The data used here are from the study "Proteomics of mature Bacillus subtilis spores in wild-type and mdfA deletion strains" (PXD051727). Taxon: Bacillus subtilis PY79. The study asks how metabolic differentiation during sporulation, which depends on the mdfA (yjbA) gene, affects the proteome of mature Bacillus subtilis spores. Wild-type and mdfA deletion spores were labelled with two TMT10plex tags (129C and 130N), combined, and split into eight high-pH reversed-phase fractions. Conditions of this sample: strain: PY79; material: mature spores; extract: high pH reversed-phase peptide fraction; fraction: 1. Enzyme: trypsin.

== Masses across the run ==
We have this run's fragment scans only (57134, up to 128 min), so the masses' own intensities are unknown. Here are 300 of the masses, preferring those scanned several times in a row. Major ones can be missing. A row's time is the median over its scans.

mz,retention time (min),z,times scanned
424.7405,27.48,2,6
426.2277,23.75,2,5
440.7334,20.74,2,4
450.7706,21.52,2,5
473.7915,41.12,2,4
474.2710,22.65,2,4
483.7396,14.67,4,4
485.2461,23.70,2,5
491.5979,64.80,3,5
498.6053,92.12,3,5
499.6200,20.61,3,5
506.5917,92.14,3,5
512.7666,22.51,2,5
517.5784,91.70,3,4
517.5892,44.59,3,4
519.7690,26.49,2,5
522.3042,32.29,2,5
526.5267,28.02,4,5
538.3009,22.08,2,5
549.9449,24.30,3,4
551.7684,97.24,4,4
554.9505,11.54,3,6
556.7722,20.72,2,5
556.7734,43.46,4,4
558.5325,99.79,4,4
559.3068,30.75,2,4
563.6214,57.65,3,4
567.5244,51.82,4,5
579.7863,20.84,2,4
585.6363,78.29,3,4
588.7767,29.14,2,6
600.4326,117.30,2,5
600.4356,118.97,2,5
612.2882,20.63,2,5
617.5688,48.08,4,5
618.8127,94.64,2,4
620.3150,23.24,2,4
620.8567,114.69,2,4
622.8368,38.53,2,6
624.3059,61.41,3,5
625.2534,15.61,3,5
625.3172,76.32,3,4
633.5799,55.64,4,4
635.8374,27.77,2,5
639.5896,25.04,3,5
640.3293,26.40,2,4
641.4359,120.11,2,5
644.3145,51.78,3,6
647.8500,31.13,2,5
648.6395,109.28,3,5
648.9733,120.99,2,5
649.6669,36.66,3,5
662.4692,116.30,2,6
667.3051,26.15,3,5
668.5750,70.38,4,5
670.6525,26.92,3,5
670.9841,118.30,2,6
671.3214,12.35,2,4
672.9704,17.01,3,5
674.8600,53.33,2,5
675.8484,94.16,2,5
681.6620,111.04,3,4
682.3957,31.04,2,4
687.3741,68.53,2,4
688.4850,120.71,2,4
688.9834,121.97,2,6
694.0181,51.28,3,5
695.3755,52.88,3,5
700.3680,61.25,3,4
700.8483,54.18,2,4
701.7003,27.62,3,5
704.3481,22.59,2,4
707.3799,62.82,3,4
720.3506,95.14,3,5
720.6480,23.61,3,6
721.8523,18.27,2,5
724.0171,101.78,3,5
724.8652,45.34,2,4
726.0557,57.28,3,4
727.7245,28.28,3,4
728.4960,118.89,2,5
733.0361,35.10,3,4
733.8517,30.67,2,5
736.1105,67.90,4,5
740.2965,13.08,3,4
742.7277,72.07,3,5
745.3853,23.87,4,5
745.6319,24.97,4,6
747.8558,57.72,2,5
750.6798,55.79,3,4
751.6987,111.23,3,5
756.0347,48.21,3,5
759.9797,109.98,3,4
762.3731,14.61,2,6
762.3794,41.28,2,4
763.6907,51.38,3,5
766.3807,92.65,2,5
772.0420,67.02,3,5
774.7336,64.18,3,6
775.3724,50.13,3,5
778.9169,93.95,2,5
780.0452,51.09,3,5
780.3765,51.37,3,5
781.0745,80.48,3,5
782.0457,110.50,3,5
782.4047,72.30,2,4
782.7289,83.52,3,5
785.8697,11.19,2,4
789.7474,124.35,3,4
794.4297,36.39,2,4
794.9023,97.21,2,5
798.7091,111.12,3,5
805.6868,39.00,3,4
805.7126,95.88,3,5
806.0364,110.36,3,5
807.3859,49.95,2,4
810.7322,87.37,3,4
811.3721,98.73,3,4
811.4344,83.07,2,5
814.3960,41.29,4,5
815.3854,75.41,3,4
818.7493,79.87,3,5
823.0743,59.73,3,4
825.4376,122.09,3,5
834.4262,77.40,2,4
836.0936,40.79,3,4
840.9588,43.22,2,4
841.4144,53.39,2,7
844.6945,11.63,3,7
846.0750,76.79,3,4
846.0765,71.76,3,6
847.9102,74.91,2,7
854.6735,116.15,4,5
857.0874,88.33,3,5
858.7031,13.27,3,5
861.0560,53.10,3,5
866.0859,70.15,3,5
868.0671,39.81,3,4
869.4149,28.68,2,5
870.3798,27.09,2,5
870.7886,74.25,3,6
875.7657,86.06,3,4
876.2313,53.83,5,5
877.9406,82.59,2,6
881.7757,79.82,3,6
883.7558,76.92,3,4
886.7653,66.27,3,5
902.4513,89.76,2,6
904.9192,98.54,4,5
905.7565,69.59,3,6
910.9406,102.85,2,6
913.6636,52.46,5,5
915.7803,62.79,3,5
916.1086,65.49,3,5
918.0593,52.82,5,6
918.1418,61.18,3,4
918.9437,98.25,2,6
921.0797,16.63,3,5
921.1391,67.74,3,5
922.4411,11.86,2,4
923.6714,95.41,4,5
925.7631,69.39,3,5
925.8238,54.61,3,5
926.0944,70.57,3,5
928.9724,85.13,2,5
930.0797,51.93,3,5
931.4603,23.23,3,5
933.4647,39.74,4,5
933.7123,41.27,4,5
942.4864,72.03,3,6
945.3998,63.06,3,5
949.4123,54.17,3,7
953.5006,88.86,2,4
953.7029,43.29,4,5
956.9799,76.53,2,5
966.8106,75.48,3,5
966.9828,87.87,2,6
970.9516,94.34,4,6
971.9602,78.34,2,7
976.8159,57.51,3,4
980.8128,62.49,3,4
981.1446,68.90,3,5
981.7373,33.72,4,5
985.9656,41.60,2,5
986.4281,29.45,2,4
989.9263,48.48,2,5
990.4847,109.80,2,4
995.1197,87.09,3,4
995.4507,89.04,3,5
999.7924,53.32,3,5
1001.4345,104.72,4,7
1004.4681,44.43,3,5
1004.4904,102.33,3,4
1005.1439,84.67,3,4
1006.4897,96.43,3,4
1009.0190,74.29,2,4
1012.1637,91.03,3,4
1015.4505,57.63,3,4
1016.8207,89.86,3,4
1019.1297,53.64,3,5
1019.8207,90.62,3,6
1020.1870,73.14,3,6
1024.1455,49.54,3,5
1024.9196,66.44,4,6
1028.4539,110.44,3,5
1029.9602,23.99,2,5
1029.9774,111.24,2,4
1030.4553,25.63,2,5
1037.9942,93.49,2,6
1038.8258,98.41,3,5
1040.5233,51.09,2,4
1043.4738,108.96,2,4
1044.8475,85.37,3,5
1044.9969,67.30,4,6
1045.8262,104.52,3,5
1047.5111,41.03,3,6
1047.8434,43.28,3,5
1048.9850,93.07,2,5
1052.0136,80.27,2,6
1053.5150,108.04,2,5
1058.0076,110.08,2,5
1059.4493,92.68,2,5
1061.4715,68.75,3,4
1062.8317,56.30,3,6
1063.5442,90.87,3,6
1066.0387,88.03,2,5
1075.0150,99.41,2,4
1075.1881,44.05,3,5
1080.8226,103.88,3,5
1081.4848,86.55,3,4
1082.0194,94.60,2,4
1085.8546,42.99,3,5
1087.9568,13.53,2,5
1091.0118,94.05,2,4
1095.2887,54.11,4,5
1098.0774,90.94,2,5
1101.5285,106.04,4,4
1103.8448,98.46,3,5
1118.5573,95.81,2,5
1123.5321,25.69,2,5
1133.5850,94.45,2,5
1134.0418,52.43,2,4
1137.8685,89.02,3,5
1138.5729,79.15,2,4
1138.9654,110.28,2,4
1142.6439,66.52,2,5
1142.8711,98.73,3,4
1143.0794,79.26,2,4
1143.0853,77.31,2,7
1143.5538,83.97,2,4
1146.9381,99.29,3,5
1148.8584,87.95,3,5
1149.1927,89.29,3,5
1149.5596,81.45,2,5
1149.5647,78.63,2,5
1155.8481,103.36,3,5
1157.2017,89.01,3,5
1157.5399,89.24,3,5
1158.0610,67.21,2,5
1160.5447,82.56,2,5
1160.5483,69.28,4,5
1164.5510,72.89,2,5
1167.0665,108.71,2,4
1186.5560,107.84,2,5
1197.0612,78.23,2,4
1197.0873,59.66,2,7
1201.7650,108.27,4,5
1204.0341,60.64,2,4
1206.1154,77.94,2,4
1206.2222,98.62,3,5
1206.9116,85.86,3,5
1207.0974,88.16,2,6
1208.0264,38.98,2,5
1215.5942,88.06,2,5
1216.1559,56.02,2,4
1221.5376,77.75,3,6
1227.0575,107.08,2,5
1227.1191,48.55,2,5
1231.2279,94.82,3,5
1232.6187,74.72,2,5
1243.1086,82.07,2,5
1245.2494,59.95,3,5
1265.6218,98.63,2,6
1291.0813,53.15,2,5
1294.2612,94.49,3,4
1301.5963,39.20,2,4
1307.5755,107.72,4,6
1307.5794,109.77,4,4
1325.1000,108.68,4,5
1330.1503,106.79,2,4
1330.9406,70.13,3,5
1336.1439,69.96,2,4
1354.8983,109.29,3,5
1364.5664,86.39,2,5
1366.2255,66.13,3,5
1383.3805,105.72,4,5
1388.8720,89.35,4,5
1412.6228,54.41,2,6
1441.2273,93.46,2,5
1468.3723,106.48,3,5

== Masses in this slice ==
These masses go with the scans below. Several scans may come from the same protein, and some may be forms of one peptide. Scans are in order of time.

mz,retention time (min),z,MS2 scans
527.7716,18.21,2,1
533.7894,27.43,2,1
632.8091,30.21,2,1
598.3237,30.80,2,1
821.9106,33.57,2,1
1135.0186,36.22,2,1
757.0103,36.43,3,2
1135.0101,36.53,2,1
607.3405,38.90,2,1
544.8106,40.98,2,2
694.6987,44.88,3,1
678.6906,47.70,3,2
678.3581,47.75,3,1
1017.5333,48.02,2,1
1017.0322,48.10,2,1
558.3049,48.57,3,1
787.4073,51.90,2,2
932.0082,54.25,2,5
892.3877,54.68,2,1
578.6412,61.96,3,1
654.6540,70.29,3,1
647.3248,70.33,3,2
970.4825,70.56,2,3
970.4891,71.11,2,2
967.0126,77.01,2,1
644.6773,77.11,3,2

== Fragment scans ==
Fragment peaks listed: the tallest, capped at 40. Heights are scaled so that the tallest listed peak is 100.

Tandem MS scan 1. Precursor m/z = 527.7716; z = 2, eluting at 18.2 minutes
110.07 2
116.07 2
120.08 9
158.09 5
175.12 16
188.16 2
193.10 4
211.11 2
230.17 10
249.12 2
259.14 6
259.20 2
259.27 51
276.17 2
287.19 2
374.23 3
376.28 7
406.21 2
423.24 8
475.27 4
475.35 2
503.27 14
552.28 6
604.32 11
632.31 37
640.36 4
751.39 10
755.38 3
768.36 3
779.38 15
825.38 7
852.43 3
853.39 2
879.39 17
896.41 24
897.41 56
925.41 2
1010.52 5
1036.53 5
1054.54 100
Peak identities: 1054.54 precursor, 632.31 b4, 175.12 y1, 779.38 b5, 503.27 b3, 604.32 a4, 751.39 a5, 230.17 cleaved tag, 120.08 imm. F, 423.24 y3, 552.28 y4, 259.14 y2-NH3, 158.09 y1-NH3, 475.27 a3, 374.23 b2, 768.36 y6, 406.21 y3-NH3, 287.19 b1, 276.17 y2, 259.20 a1
Peptide call: (tmt)-GSEEFTR
How sure: 0.99
Other contenders: none
Source protein: UPF0342 protein YheA (yheA, O07542)

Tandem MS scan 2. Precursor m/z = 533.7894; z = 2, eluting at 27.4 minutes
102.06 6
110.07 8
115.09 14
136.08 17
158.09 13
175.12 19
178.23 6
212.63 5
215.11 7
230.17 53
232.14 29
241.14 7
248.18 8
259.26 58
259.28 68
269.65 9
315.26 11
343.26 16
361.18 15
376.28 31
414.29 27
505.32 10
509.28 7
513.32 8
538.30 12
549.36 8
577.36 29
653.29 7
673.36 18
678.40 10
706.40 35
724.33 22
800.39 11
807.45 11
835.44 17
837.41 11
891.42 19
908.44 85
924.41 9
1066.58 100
Peak identities: 1066.58 precursor, 230.17 cleaved tag, 706.40 b4, 232.14 y2, 577.36 b3, 414.29 b2, 724.33 y6, 175.12 y1, 136.08 imm. Y, 835.44 b5, 343.26 b1, 361.18 y3, 158.09 y1-NH3, 315.26 a1, 807.45 a5, 678.40 a4, 549.36 a3, 215.11 y2-NH3, 653.29 y5, 102.06 imm. E
Peptide call: (tmt)-LAYEEGR
How sure: 0.99
Other contenders: none
Source protein: Dihydroorotase (pyrC, P25995)

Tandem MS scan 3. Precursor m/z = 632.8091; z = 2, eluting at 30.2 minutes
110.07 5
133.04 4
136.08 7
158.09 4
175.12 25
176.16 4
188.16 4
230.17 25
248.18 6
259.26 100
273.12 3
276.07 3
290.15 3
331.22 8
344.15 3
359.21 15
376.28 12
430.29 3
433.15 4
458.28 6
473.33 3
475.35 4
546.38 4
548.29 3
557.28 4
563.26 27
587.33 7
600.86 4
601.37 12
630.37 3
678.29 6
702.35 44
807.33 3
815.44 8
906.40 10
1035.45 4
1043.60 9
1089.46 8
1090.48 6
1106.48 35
Peak identities: 702.35 b4, 563.26 y4, 175.12 y1, 230.17 cleaved tag, 359.21 b1, 906.40 y7, 815.44 b5, 331.22 a1, 587.33 b3, 458.28 b2, 678.29 y5, 433.15 y3-NH3, 133.04 imm. C(cam), 158.09 y1-NH3, 807.33 y6, 273.12 y2-NH3, 290.15 y2, 430.29 a2, 344.15 int. VED, 276.07 int. C(cam)D
Peptide call: (tmt)-EVEDLC(cam)DR
How sure: 0.90
Other contenders: none
Source protein: Uncharacterized ABC transporter ATP-binding protein YdbJ (ydbJ, P96605)

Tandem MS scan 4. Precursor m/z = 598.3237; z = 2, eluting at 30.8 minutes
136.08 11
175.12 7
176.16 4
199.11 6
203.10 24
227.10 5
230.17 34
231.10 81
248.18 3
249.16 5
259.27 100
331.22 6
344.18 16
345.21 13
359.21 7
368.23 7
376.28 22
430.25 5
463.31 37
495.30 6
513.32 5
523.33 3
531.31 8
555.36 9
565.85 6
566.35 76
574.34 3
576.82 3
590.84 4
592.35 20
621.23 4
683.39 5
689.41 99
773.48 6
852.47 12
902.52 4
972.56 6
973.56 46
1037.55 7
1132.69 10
Peak identities: 689.41 y4, 231.10 b2, 463.31 y2, 230.17 cleaved tag, 203.10 a2, 376.28 y1, 592.35 y3, 344.18 b3, 345.21 y4 2+, 852.47 y5, 136.08 imm. Y, 199.11 int. PE-CO, 227.10 int. PE, 574.34 y3-H2O
Peptide call: TELYPESK(tmt)
How sure: 0.99
Other contenders: none
Source protein: Quinol oxidase subunit 1 (qoxB, P34956)

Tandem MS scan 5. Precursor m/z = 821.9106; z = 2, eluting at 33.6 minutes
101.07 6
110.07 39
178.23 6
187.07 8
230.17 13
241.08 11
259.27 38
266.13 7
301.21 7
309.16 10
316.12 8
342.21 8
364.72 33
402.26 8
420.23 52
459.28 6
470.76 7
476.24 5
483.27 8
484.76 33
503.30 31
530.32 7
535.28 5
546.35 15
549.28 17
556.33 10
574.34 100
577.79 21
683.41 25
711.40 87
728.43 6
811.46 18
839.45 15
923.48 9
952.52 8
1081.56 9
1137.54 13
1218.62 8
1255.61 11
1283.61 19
Peak identities: 574.34 b4, 711.40 b5, 420.23 b6 2+, 110.07 imm. H, 484.76 b7 2+, 503.30 b3, 683.41 a5, 577.79 b9 2+, 1283.61 b10, 811.46 a6, 549.28 b8 2+, 546.35 a4, 839.45 b6, 1137.54 b9-NH3, 230.17 cleaved tag, 1255.61 a10, 556.33 b4-H2O, 187.07 int. EG, 402.26 b2, 342.21 y3-H2O, 316.12 int. EEG, 301.21 b1, 266.13 int. HQ, 101.07 imm. Q, 476.24 b7-NH3 2+
Peptide call: (tmt)-ATTAHQEEGEELV
How sure: 0.99
Other contenders: none
Source protein: Uncharacterized ABC transporter ATP-binding protein YdbJ (ydbJ, P96605)

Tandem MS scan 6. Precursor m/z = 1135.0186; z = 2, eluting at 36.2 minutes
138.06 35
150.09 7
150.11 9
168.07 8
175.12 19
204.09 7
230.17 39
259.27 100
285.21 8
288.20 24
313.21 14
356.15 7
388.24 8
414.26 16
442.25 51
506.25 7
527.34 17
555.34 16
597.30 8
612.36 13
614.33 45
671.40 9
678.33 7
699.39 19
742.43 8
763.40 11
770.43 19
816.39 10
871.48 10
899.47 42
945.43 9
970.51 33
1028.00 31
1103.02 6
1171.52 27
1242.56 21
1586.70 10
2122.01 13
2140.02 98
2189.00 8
Peak identities: 442.25 b2-CH4SO, 614.33 y5-CH4SO, 899.47 b7-CH4SO, 230.17 cleaved tag, 970.51 b8-CH4SO, 1171.52 y10-CH4SO, 288.20 y2, 1242.56 y11-CH4SO, 175.12 y1, 699.39 b5-CH4SO, 770.43 b6-CH4SO, 555.34 b3-CH4SO, 612.36 b4-CH4SO, 816.39 y7-CH4SO, 1586.70 y15-CH4SO, 945.43 y8-CH4SO, 678.33 y5, 506.25 b2, 1103.02 precursor-CH4SO 2+
Peptide call: (tmt)-M(ox)EIGSAEAPEESDNM(ox)EIR
How sure: 0.60
Other contenders: none
Source protein: Cell shape-determining protein MreB (mreB, Q01465), if the peptide is right

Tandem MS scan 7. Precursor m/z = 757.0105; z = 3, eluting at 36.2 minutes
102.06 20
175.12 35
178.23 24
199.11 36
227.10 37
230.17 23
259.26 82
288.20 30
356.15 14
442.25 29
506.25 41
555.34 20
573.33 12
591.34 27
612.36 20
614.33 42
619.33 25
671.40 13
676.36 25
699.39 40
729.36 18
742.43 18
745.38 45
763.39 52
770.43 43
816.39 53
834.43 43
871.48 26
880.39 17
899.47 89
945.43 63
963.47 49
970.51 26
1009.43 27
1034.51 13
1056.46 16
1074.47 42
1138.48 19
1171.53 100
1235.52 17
Peak identities: 1171.53 y10-CH4SO, 899.47 b7-CH4SO, 945.43 y8-CH4SO, 816.39 y7-CH4SO, 763.39 b5, 963.47 b7, 745.38 b5-H2O, 834.43 b6, 770.43 b6-CH4SO, 1074.47 y9-CH4SO, 614.33 y5-CH4SO, 506.25 b2, 699.39 b5-CH4SO, 175.12 y1, 288.20 y2, 442.25 b2-CH4SO, 1009.43 y8, 591.34 a3, 970.51 b8-CH4SO, 619.33 b3, 676.36 b4, 230.17 cleaved tag, 102.06 imm. E, 555.34 b3-CH4SO, 612.36 b4-CH4SO, 1138.48 y9, 729.36 y6-CH4SO, 880.39 y7, 1235.52 y10, 356.15 int. PEE, 1034.51 b8
Peptide call: (tmt)-M(ox)EIGSAEAPEESDNM(ox)EIR
How sure: 0.99
Other contenders: none
Source protein: Cell shape-determining protein MreB (mreB, Q01465)

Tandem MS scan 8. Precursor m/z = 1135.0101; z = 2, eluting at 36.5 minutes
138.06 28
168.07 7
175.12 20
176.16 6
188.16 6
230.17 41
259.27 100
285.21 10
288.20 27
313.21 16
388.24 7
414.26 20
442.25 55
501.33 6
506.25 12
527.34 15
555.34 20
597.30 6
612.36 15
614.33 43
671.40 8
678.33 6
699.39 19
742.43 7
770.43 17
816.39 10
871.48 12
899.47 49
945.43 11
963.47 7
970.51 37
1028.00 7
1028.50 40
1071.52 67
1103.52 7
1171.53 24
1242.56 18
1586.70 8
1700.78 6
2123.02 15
Same neutral mass as scan 7, in a different charge state and at about the same time. The peaks in common include scan 7's b2, b7, y1 and y2.
Peak identities: 442.25 b2-CH4SO, 899.47 b7-CH4SO, 614.33 y5-CH4SO, 230.17 cleaved tag, 970.51 b8-CH4SO, 288.20 y2, 1171.53 y10-CH4SO, 555.34 b3-CH4SO, 175.12 y1, 699.39 b5-CH4SO, 1242.56 y11-CH4SO, 770.43 b6-CH4SO, 612.36 b4-CH4SO, 506.25 b2, 945.43 y8-CH4SO, 816.39 y7-CH4SO, 1586.70 y15-CH4SO, 963.47 b7, 678.33 y5
Peptide call: (tmt)-M(ox)EIGSAEAPEESDNM(ox)EIR
How sure: 0.90
Other contenders: none
Source protein: Cell shape-determining protein MreB (mreB, Q01465)

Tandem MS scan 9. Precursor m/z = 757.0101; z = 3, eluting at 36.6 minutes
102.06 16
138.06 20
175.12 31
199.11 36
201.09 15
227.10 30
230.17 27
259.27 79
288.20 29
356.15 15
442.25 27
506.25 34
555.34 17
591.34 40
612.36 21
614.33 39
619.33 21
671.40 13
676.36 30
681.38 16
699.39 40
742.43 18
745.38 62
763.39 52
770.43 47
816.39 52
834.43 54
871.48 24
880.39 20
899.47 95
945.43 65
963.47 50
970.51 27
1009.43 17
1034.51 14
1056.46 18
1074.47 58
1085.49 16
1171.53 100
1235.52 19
The same precursor as scan 7 and at about the same time. Recurring here: scan 7's b6, b7, b8, y1, y2, y7, y8 and y10.
Peak identities: 1171.53 y10-CH4SO, 899.47 b7-CH4SO, 945.43 y8-CH4SO, 745.38 b5-H2O, 1074.47 y9-CH4SO, 834.43 b6, 763.39 b5, 816.39 y7-CH4SO, 963.47 b7, 770.43 b6-CH4SO, 591.34 a3, 699.39 b5-CH4SO, 614.33 y5-CH4SO, 506.25 b2, 175.12 y1, 676.36 b4, 288.20 y2, 230.17 cleaved tag, 442.25 b2-CH4SO, 970.51 b8-CH4SO, 619.33 b3, 612.36 b4-CH4SO, 880.39 y7, 1235.52 y10, 1009.43 y8, 555.34 b3-CH4SO, 102.06 imm. E, 356.15 int. PEE, 1034.51 b8
Peptide call: (tmt)-M(ox)EIGSAEAPEESDNM(ox)EIR
How sure: 0.99
Other contenders: none
Source protein: Cell shape-determining protein MreB (mreB, Q01465)

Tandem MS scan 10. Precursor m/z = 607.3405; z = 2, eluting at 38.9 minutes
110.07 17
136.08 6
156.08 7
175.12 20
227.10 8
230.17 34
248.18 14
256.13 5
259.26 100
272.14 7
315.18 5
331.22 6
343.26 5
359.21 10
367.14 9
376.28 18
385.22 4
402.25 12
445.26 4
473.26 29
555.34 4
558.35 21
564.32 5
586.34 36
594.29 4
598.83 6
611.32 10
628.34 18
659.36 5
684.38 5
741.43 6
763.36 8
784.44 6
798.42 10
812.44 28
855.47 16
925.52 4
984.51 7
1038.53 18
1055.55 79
Peak identities: 586.34 b3, 230.17 cleaved tag, 473.26 b2, 812.44 b5, 558.35 a3, 175.12 y1, 628.34 y5, 855.47 y7, 402.25 y3, 359.21 b1, 611.32 y5-NH3, 272.14 y2-NH3, 741.43 y6, 598.83 precursor-NH3 2+, 784.44 a5, 331.22 a1, 925.52 b6, 445.26 a2, 385.22 y3-NH3
Peptide call: (tmt)-ENIPELNR
How sure: 0.99
Other contenders: none
Source protein: Uncharacterized ABC transporter ATP-binding protein YdbJ (ydbJ, P96605)

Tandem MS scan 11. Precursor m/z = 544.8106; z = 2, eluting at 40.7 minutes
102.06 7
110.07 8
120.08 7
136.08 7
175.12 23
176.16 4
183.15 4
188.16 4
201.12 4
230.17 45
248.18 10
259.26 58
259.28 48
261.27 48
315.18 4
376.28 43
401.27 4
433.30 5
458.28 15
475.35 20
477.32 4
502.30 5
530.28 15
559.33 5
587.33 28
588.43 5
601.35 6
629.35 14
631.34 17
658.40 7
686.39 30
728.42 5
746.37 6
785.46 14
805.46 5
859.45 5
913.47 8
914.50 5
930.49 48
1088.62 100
Peak identities: 1088.62 precursor, 230.17 cleaved tag, 686.39 b4, 587.33 b3, 175.12 y1, 631.34 y5, 458.28 b2, 785.46 b5, 102.06 imm. E, 658.40 a4, 746.37 y6, 502.30 y4, 914.50 b6, 559.33 a3
Peptide call: (tmt)-LDEVVER
How sure: 0.99
Other contenders: none
Source protein: Uncharacterized ABC transporter ATP-binding protein YdbJ (ydbJ, P96605)

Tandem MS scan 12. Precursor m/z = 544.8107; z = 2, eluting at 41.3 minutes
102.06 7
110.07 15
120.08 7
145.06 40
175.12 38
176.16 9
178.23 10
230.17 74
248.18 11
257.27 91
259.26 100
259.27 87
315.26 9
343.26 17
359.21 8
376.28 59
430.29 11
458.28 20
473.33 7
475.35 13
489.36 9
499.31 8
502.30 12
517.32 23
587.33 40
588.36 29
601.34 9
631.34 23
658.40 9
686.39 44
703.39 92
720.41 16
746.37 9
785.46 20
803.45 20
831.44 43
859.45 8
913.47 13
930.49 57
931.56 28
Same precursor as scan 11. The peaks in common include scan 11's b2, b3, b4, b5, y1, y4, y5 and y6.
Peak identities: 230.17 cleaved tag, 686.39 b4, 587.33 b3, 175.12 y1, 631.34 y5, 458.28 b2, 785.46 b5, 343.26 b1, 502.30 y4, 430.29 a2, 746.37 y6, 658.40 a4, 315.26 a1, 102.06 imm. E
Peptide call: (tmt)-LDEVVER
How sure: 0.99
Other contenders: none
Source protein: Uncharacterized ABC transporter ATP-binding protein YdbJ (ydbJ, P96605)

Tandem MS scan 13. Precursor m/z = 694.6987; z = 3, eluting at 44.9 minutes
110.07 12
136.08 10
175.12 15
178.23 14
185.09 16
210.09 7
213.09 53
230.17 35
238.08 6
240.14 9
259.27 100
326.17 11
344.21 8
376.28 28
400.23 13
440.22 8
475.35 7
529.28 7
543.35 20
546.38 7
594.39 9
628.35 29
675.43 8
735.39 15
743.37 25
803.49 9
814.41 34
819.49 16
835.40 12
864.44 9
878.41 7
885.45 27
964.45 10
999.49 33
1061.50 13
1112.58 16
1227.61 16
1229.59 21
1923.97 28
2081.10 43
Peak identities: 230.17 cleaved tag, 819.49 y5, 175.12 y1, 735.39 b4, 136.08 imm. Y, 864.44 b5, 344.21 b1
Peptide call: (tmt)-NLYDEVNADESAK(tmt)R
How sure: 0.90
Other contenders: none
Source protein: UPF0342 protein YheA (yheA, O07542)

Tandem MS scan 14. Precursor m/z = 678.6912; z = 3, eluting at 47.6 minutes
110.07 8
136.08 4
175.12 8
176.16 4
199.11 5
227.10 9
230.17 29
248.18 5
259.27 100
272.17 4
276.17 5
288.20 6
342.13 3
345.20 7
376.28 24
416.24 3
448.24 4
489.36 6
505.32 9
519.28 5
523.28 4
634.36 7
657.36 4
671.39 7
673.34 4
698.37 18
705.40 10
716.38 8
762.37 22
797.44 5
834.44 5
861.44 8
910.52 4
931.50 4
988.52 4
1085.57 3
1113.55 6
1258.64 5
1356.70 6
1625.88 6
Peak identities: 230.17 cleaved tag, 376.28 y1, 762.37 b5, 698.37 b5-CH4SO, 705.40 y4, 505.32 y2, 861.44 b6, 634.36 y3, 519.28 b3, 797.44 b6-CH4SO, 834.44 y5, 988.52 y7, 931.50 y6, 448.24 b2, 910.52 b7-CH4SO
Peptide call: (tmt)-M(ox)AAQDVLAGPEAEEK(tmt) via the M+1 peak
How sure: 0.99
Other contenders: none
Source protein: 6-phosphogluconate dehydrogenase, NAD(+)-dependent, decarboxylating (gntZ, P12013)

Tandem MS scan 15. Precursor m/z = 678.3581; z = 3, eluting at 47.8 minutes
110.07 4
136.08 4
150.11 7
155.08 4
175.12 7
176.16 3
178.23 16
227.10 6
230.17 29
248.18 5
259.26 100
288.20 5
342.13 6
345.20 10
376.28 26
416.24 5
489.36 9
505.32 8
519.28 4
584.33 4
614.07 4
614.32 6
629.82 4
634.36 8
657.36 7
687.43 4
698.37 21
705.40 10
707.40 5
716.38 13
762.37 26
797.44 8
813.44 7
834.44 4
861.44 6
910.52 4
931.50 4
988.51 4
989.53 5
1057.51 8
Peak identities: 230.17 cleaved tag, 762.37 b5, 376.28 y1, 698.37 b5-CH4SO, 705.40 y4, 797.44 b6-CH4SO, 505.32 y2, 634.36 y3, 861.44 b6, 834.44 y5, 910.52 b7-CH4SO, 988.51 y7, 931.50 y6, 519.28 b3
Peptide call: (tmt)-M(ox)AAQDVLAGPEAEEK(tmt)
How sure: 0.99
Other contenders: none
Source protein: 6-phosphogluconate dehydrogenase, NAD(+)-dependent, decarboxylating (gntZ, P12013)

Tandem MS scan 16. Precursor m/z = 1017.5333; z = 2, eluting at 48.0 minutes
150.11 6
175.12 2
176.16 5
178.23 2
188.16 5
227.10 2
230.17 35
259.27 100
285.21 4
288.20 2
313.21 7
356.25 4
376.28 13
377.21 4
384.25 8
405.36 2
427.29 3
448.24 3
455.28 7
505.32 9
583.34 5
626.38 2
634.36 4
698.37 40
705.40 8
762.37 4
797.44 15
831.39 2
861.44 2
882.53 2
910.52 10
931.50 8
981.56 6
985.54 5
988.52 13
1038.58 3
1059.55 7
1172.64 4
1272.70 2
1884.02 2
Peak identities: 698.37 b5-CH4SO, 230.17 cleaved tag, 797.44 b6-CH4SO, 376.28 y1, 988.52 y7, 910.52 b7-CH4SO, 505.32 y2, 931.50 y6, 384.25 b2-CH4SO, 705.40 y4, 455.28 b3-CH4SO, 1059.55 y8, 981.56 b8-CH4SO, 583.34 b4-CH4SO, 634.36 y3, 762.37 b5, 377.21 b1, 1172.64 y9, 1038.58 b9-CH4SO, 448.24 b2, 861.44 b6
Peptide call: (tmt)-M(ox)AAQDVLAGPEAEEK(tmt) via the M+1 peak
How sure: 0.99
Other contenders: none
Source protein: 6-phosphogluconate dehydrogenase, NAD(+)-dependent, decarboxylating (gntZ, P12013)

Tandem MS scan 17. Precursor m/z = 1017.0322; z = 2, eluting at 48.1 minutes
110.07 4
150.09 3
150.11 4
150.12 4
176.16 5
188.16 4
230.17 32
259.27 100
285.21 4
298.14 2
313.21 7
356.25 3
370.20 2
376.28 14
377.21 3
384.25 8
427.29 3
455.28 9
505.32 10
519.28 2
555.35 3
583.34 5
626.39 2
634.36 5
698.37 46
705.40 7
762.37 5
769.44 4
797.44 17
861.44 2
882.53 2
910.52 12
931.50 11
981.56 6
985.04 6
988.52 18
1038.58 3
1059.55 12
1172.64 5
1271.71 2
The same neutral mass as scan 15, in a different charge state and at about the same time. Shared peaks include that scan's b5, b6, y1, y2, y3, y4, y6 and y7.
Peak identities: 698.37 b5-CH4SO, 230.17 cleaved tag, 988.52 y7, 797.44 b6-CH4SO, 376.28 y1, 910.52 b7-CH4SO, 1059.55 y8, 931.50 y6, 505.32 y2, 455.28 b3-CH4SO, 384.25 b2-CH4SO, 705.40 y4, 981.56 b8-CH4SO, 985.04 precursor-CH4SO 2+, 583.34 b4-CH4SO, 1172.64 y9, 634.36 y3, 762.37 b5, 377.21 b1, 1038.58 b9-CH4SO, 861.44 b6, 1271.71 y10, 298.14 int. PEA, 519.28 b3
Peptide call: (tmt)-M(ox)AAQDVLAGPEAEEK(tmt)
How sure: 0.99
Other contenders: none
Source protein: 6-phosphogluconate dehydrogenase, NAD(+)-dependent, decarboxylating (gntZ, P12013)

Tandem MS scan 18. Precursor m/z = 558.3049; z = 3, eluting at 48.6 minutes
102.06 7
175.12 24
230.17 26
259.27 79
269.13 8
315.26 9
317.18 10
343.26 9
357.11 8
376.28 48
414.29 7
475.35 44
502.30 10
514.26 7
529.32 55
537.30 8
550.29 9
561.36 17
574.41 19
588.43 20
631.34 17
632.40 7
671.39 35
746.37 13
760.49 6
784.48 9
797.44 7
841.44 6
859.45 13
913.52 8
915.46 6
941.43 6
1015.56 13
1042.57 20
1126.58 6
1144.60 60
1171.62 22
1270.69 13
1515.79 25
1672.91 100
Relative to scan 12, the neutral mass is about 584.29 Da heavier. Recurring here: that scan's b1, y1, y4, y5 and y6. Shifted by that mass: that scan's b2 to 1042.57 (b7 here), b3 to 1171.62 (b8 here), b4 to 1270.69 (b9 here).
Peak identities: 1672.91 precursor, 1144.60 y9, 529.32 b3, 230.17 cleaved tag, 175.12 y1, 1171.62 b8, 1042.57 b7, 631.34 y5, 746.37 y6, 859.45 y7, 1270.69 b9, 1015.56 y8, 502.30 y4, 343.26 b1, 315.26 a1, 414.29 b2, 797.44 b5-NH3, 514.26 int. DERL, 102.06 imm. E, 1126.58 y9-H2O, 841.44 y7-H2O
Peptide call: (tmt)-IADERLDEVVER
How sure: 0.99
Other contenders: none
Source protein: Uncharacterized ABC transporter ATP-binding protein YdbJ (ydbJ, P96605)

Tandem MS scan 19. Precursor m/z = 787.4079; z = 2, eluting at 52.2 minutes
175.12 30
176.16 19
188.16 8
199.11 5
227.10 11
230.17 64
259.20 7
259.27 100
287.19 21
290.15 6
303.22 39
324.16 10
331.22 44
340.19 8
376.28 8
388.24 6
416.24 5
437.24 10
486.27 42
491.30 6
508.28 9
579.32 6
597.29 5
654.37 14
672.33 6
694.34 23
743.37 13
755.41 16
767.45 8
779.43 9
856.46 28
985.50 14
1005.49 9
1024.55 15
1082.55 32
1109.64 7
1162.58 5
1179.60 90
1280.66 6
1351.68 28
Peak identities: 1179.60 y11-CH4SO, 230.17 cleaved tag, 331.22 b1, 486.27 y4-CH4SO, 303.22 a1, 1082.55 y10-CH4SO, 175.12 y1, 856.46 y8-CH4SO, 755.41 precursor-CH4SO 2+, 1024.55 b8, 654.37 b4, 985.50 y9-CH4SO, 743.37 y7-CH4SO, 767.45 b5, 672.33 y6-CH4SO, 290.15 y2
Peptide call: (tmt)-TPPELAADIM(ox)DR
How sure: 0.99
Other contenders: none
Source protein: Cell shape-determining protein MreB (mreB, Q01465)

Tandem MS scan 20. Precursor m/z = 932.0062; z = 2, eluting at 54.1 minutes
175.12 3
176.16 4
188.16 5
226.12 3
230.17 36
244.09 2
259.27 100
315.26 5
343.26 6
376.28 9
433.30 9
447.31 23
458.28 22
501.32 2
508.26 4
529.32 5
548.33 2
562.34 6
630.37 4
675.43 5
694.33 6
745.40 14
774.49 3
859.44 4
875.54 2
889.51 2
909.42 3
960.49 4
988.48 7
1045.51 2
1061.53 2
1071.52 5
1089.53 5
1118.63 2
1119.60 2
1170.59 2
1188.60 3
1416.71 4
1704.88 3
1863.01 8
Peak identities: 230.17 cleaved tag, 447.31 y2, 458.28 b2, 745.40 b5, 376.28 y1, 1863.01 precursor, 988.48 b7, 562.34 y3, 343.26 b1, 529.32 b3, 1089.53 b8, 675.43 y4, 1071.52 b8-H2O, 315.26 a1, 859.44 b6, 960.49 a7, 1416.71 b11, 630.37 b4, 1188.60 b9, 774.49 y5, 875.54 y6, 1061.53 a8, 1118.63 y8, 501.32 a3, 244.09 int. NE, 1170.59 b9-H2O
Peptide call: (tmt)-LDATDNETVIDAK(tmt)
How sure: 0.99
Other contenders: none
Source protein: Dihydroorotase (pyrC, P25995)

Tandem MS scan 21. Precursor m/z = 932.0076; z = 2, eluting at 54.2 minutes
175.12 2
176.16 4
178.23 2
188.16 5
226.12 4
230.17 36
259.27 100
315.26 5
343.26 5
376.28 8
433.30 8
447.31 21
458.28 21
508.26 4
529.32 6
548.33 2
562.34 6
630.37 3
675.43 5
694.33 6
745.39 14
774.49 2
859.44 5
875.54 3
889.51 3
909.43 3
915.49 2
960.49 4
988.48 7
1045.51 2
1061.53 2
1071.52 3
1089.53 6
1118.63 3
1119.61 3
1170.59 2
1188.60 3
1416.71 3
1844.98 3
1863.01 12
The same precursor as scan 20 and at about the same time. The peaks in common include that scan's b11, y1, y2, y3, y4, y5, y6 and y8.
Peak identities: 230.17 cleaved tag, 447.31 y2, 458.28 b2, 745.39 b5, 1863.01 precursor, 376.28 y1, 988.48 b7, 1089.53 b8, 562.34 y3, 529.32 b3, 315.26 a1, 675.43 y4, 343.26 b1, 859.44 b6, 960.49 a7, 1416.71 b11, 1071.52 b8-H2O, 1188.60 b9, 630.37 b4, 1118.63 y8, 875.54 y6, 774.49 y5, 1170.59 b9-H2O, 1061.53 a8
Peptide call: (tmt)-LDATDNETVIDAK(tmt)
How sure: 0.99
Other contenders: none
Source protein: Dihydroorotase (pyrC, P25995)

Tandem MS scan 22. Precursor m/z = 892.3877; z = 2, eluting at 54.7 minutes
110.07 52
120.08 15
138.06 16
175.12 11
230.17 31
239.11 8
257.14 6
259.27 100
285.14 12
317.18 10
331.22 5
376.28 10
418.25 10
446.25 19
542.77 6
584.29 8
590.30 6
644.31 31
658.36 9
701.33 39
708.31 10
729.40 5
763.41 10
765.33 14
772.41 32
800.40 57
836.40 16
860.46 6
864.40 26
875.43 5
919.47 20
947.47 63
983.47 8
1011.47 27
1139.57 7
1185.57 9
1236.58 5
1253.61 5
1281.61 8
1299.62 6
Peak identities: 947.47 b7-CH4SO, 800.40 b6-CH4SO, 110.07 imm. H, 701.33 b5-CH4SO, 230.17 cleaved tag, 644.31 b4-CH4SO, 1011.47 b7, 864.40 b6, 446.25 b2, 836.40 a6, 120.08 imm. F, 765.33 b5, 708.31 b4, 418.25 a2, 1185.57 b9-CH4SO, 983.47 a7, 1299.62 b10-CH4SO, 331.22 b1
Peptide call: (tmt)-TDM(ox)DGVFHTNWSE
How sure: 0.90
Other contenders: none
Source protein: 6-phosphogluconate dehydrogenase, NAD(+)-dependent, decarboxylating (gntZ, P12013)

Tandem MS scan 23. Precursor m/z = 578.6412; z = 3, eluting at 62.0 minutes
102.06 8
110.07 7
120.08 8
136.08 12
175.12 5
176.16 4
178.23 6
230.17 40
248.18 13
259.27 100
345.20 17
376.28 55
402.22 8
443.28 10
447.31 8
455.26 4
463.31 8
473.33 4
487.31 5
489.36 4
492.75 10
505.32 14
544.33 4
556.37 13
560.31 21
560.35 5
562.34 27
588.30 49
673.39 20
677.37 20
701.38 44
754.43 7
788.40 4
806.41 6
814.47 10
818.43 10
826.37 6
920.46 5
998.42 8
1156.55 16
Peak identities: 376.28 y1, 588.30 b3, 701.38 b4, 230.17 cleaved tag, 562.34 y3, 560.31 a3, 677.37 y4, 673.39 a4, 345.20 b1, 505.32 y2, 814.47 b5, 102.06 imm. E, 402.22 b2, 806.41 y5, 487.31 y2-H2O, 920.46 y6, 788.40 y5-H2O, 544.33 y3-H2O
Peptide call: (tmt)-N(deam)GWILNEN(deam)GEK(tmt)
How sure: 0.99
Other contenders: none
Source protein: Dihydroorotase (pyrC, P25995)

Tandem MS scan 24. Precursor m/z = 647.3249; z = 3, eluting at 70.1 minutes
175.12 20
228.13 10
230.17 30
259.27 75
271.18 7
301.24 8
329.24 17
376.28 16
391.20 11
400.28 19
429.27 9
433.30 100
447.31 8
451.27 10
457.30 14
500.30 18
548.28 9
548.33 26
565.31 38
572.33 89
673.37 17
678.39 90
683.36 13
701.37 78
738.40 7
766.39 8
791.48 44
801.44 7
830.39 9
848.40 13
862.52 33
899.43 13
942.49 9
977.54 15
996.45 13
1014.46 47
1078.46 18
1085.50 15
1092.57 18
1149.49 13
Peak identities: 678.39 y5, 572.33 b4, 701.37 b5, 1014.46 b8-CH4SO, 791.48 y6, 565.31 y4, 862.52 y7, 230.17 cleaved tag, 175.12 y1, 400.28 b2, 1078.46 b8, 1092.57 y9, 329.24 b1, 673.37 a5, 977.54 y8, 1085.50 b9-CH4SO, 457.30 b3, 1149.49 b9, 683.36 b5-H2O, 899.43 b7-CH4SO, 848.40 b6, 391.20 int. INY, 451.27 y3, 228.13 int. IN, 548.28 y4-NH3, 830.39 b6-H2O, 301.24 a1, 271.18 y2-NH3
Peptide call: (tmt)-VAGDEM(ox)DDAIINYIR
How sure: 0.99
Other contenders: none
Source protein: Cell shape-determining protein MreB (mreB, Q01465)

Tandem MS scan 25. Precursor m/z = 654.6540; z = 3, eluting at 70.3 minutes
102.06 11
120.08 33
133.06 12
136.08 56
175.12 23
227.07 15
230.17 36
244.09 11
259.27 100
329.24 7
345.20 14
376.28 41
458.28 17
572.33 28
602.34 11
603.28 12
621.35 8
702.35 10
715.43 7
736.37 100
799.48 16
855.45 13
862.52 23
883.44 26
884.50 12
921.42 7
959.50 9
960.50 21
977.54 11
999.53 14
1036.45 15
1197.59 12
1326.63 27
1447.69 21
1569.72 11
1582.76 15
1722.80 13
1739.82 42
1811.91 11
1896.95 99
Peak identities: 136.08 imm. Y, 230.17 cleaved tag, 572.33 b4, 1326.63 y11-CH4SO, 862.52 y7, 175.12 y1, 1447.69 b12-CH4SO, 1036.45 b8-CH4SO, 999.53 y8, 1197.59 y10-CH4SO, 1569.72 y14-CH4SO, 102.06 imm. E, 329.24 b1
Peptide call: (tmt)-VAGDEM(ox)DDAIINYIR plus a sodium ion in place of a proton (+21.982 Da), site not determined
How sure: 0.40
Other contenders: none
Source protein: Cell shape-determining protein MreB (mreB, Q01465), if the peptide is right

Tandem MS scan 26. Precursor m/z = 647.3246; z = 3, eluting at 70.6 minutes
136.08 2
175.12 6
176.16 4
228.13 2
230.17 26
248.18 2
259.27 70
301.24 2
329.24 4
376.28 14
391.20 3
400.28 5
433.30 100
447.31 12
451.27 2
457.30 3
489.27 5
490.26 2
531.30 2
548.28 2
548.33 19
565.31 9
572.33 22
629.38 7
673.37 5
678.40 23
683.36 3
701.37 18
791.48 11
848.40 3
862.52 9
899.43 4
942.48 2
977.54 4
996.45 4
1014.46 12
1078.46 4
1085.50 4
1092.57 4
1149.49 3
The same precursor as scan 24. The peaks in common include scan 24's y1, y3, y4, y5, y6, y7, y8 and y9.
Peak identities: 230.17 cleaved tag, 678.40 y5, 572.33 b4, 701.37 b5, 1014.46 b8-CH4SO, 791.48 y6, 565.31 y4, 862.52 y7, 175.12 y1, 673.37 a5, 400.28 b2, 977.54 y8, 329.24 b1, 1078.46 b8, 1092.57 y9, 899.43 b7-CH4SO, 1085.50 b9-CH4SO, 457.30 b3, 1149.49 b9, 848.40 b6, 391.20 int. INY, 683.36 b5-H2O, 451.27 y3, 548.28 y4-NH3, 136.08 imm. Y, 301.24 a1
Peptide call: (tmt)-VAGDEM(ox)DDAIINYIR
How sure: 0.99
Other contenders: none
Source protein: Cell shape-determining protein MreB (mreB, Q01465)

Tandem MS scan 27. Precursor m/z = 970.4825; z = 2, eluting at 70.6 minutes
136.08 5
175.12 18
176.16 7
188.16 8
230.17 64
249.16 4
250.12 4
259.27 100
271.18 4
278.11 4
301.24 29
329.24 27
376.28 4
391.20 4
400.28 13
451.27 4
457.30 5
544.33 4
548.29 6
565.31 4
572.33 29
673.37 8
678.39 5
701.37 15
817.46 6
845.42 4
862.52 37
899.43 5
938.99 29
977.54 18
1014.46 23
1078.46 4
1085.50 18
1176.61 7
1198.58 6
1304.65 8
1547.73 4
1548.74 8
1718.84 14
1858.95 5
The same neutral mass as scan 26, at another charge and at about the same time. Shared peaks include that scan's b5, b8, y1, y3, y4, y5, y7 and y8.
Peak identities: 230.17 cleaved tag, 862.52 y7, 572.33 b4, 301.24 a1, 329.24 b1, 1014.46 b8-CH4SO, 977.54 y8, 175.12 y1, 1085.50 b9-CH4SO, 701.37 b5, 400.28 b2, 673.37 a5, 1304.65 y11-CH4SO, 1198.58 b10-CH4SO, 548.29 y4-NH3, 678.39 y5, 136.08 imm. Y, 899.43 b7-CH4SO, 457.30 b3, 391.20 int. INY, 271.18 y2-NH3, 565.31 y4, 1547.73 y14-CH4SO, 544.33 a4, 1078.46 b8, 451.27 y3
Peptide call: (tmt)-VAGDEM(ox)DDAIINYIR
How sure: 0.99
Other contenders: none
Source protein: Cell shape-determining protein MreB (mreB, Q01465)

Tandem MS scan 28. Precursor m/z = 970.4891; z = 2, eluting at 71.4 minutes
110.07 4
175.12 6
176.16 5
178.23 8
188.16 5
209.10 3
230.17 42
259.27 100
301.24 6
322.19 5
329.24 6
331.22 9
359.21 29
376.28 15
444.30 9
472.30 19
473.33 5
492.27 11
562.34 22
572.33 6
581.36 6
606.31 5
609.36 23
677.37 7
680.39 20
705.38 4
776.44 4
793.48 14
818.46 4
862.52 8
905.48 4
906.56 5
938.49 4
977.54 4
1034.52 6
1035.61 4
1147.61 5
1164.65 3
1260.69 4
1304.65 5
The same neutral mass as scan 24, in a different charge state. Shared peaks include that scan's b1, b4, y1, y7 and y8.
Peak identities: 230.17 cleaved tag, 862.52 y7, 301.24 a1, 572.33 b4, 175.12 y1, 329.24 b1, 1304.65 y11-CH4SO, 938.49 precursor-CH4SO 2+, 977.54 y8
Peptide call: (tmt)-VAGDEM(ox)DDAIINYIR
How sure: 0.90
Other contenders: none
Source protein: Cell shape-determining protein MreB (mreB, Q01465)

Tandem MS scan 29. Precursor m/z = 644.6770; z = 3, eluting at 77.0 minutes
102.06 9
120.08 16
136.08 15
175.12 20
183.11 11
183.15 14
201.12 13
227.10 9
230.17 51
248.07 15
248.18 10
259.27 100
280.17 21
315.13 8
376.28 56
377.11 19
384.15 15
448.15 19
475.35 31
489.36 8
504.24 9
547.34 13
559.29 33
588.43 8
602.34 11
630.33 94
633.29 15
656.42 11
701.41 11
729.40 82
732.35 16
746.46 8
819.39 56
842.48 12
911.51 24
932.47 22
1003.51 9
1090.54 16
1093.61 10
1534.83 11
Peak identities: 630.33 b4, 729.40 b5, 819.39 y7, 230.17 cleaved tag, 559.29 b3, 911.51 b7-H2O, 932.47 y8, 175.12 y1, 732.35 y6, 1090.54 y10, 633.29 y5, 201.12 int. LS, 842.48 b6, 183.11 int. LS-H2O, 701.41 a5, 602.34 a4, 1003.51 y9, 504.24 y4, 102.06 imm. E
Peptide call: (tmt)-EAEAVLSAISVEEAER
How sure: 0.99
Other contenders: none
Source protein: UPF0699 transmembrane protein YdbT (ydbT, P96616)

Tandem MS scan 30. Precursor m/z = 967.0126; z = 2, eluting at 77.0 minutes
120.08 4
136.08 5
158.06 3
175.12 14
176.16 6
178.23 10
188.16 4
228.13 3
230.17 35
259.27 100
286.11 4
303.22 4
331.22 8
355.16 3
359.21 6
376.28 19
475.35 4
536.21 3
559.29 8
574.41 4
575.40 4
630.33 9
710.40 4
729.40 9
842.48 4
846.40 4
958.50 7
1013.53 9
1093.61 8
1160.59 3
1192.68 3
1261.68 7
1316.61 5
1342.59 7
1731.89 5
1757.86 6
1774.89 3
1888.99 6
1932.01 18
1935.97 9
Peak identities: 230.17 cleaved tag, 1932.01 precursor, 175.12 y1, 630.33 b4, 729.40 b5, 559.29 b3, 331.22 a1, 359.21 b1, 842.48 b6
Peptide call: (tmt)-EAEAVLSAISVEEAER via the M+1 peak
How sure: 0.85
Other contenders: none
Source protein: UPF0699 transmembrane protein YdbT (ydbT, P96616)

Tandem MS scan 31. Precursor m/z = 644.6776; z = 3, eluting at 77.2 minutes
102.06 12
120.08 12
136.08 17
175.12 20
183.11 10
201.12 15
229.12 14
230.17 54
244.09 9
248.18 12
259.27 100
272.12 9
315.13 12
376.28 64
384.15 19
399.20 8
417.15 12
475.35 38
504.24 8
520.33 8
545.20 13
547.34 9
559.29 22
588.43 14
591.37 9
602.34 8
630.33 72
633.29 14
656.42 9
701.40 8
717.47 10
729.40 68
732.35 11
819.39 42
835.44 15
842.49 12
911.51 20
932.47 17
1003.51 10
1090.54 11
The same precursor as scan 29 and at about the same time. Shared peaks include scan 29's y1, y4, y5, y6, y7, y8, y9 and y10.
Peak identities: 630.33 b4, 729.40 b5, 230.17 cleaved tag, 819.39 y7, 559.29 b3, 911.51 b7-H2O, 175.12 y1, 932.47 y8, 633.29 y5, 102.06 imm. E, 842.49 b6, 1090.54 y10, 732.35 y6, 1003.51 y9, 272.12 int. AEA, 701.40 a5, 504.24 y4, 602.34 a4
Peptide call: (tmt)-EAEAVLSAISVEEAER
How sure: 0.99
Other contenders: none
Source protein: UPF0699 transmembrane protein YdbT (ydbT, P96616)

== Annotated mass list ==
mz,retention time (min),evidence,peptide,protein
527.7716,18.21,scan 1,(tmt)-GSEEFTR,yheA
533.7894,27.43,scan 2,(tmt)-LAYEEGR,pyrC
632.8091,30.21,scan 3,(tmt)-EVEDLC(cam)DR,ydbJ
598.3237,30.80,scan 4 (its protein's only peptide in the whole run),TELYPESK(tmt),qoxB (rests on one peptide)
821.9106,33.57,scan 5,(tmt)-ATTAHQEEGEELV,ydbJ
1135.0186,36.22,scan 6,(tmt)-M(ox)EIGSAEAPEESDNM(ox)EIR (uncertain),"mreB, if the peptide is right"
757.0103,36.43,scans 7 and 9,(tmt)-M(ox)EIGSAEAPEESDNM(ox)EIR,mreB
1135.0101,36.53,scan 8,(tmt)-M(ox)EIGSAEAPEESDNM(ox)EIR,mreB
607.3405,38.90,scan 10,(tmt)-ENIPELNR,ydbJ
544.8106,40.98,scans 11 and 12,(tmt)-LDEVVER,ydbJ
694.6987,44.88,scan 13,(tmt)-NLYDEVNADESAK(tmt)R,yheA
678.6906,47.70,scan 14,(tmt)-M(ox)AAQDVLAGPEAEEK(tmt) via the M+1 peak,gntZ
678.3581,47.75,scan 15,(tmt)-M(ox)AAQDVLAGPEAEEK(tmt),gntZ
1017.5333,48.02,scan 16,(tmt)-M(ox)AAQDVLAGPEAEEK(tmt) via the M+1 peak,gntZ
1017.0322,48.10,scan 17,(tmt)-M(ox)AAQDVLAGPEAEEK(tmt),gntZ
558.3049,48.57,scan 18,(tmt)-IADERLDEVVER,ydbJ
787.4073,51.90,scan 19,(tmt)-TPPELAADIM(ox)DR,mreB
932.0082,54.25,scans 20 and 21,(tmt)-LDATDNETVIDAK(tmt),pyrC
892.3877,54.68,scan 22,(tmt)-TDM(ox)DGVFHTNWSE,gntZ
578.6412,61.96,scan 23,(tmt)-N(deam)GWILNEN(deam)GEK(tmt),pyrC
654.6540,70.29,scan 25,(tmt)-VAGDEM(ox)DDAIINYIR + a sodium ion in place of a proton (+21.982 Da) (site open) (only a guess),"mreB, if the peptide is right"
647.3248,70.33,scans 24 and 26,(tmt)-VAGDEM(ox)DDAIINYIR,mreB
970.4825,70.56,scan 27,(tmt)-VAGDEM(ox)DDAIINYIR,mreB
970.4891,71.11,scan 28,(tmt)-VAGDEM(ox)DDAIINYIR,mreB
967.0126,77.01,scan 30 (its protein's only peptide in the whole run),(tmt)-EAEAVLSAISVEEAER via the M+1 peak,ydbT (rests on one peptide)
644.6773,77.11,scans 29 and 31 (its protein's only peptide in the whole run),(tmt)-EAEAVLSAISVEEAER,ydbT (rests on one peptide)

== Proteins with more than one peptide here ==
- Scans 1 and 13: 2 peptides of UPF0342 protein YheA (yheA, O07542). These scans cover residues 18-24 and 27-40 of its 117 residues.
- Scans 2, 20, 21 and 23: 3 peptides of Dihydroorotase (pyrC, P25995). These scans cover residues 7-17, 35-47 and 419-425 of its 428 residues.
- Scans 3, 5, 10, 11, 12 and 18: 5 peptides of Uncharacterized ABC transporter ATP-binding protein YdbJ (ydbJ, P96605). These scans cover residues 109-120, 196-203, 263-270 and 296-308 of its 308 residues.
- Scans 7, 8, 9, 19, 24, 26, 27 and 28: 3 peptides of Cell shape-determining protein MreB (mreB, Q01465). These scans cover residues 182-196, 213-230 and 271-282 of its 337 residues. Scans 6 and 25 may belong here too.
- Scans 14, 15, 16, 17 and 22: 2 peptides of 6-phosphogluconate dehydrogenase, NAD(+)-dependent, decarboxylating (gntZ, P12013). These scans cover residues 296-310 and 456-468 of its 468 residues.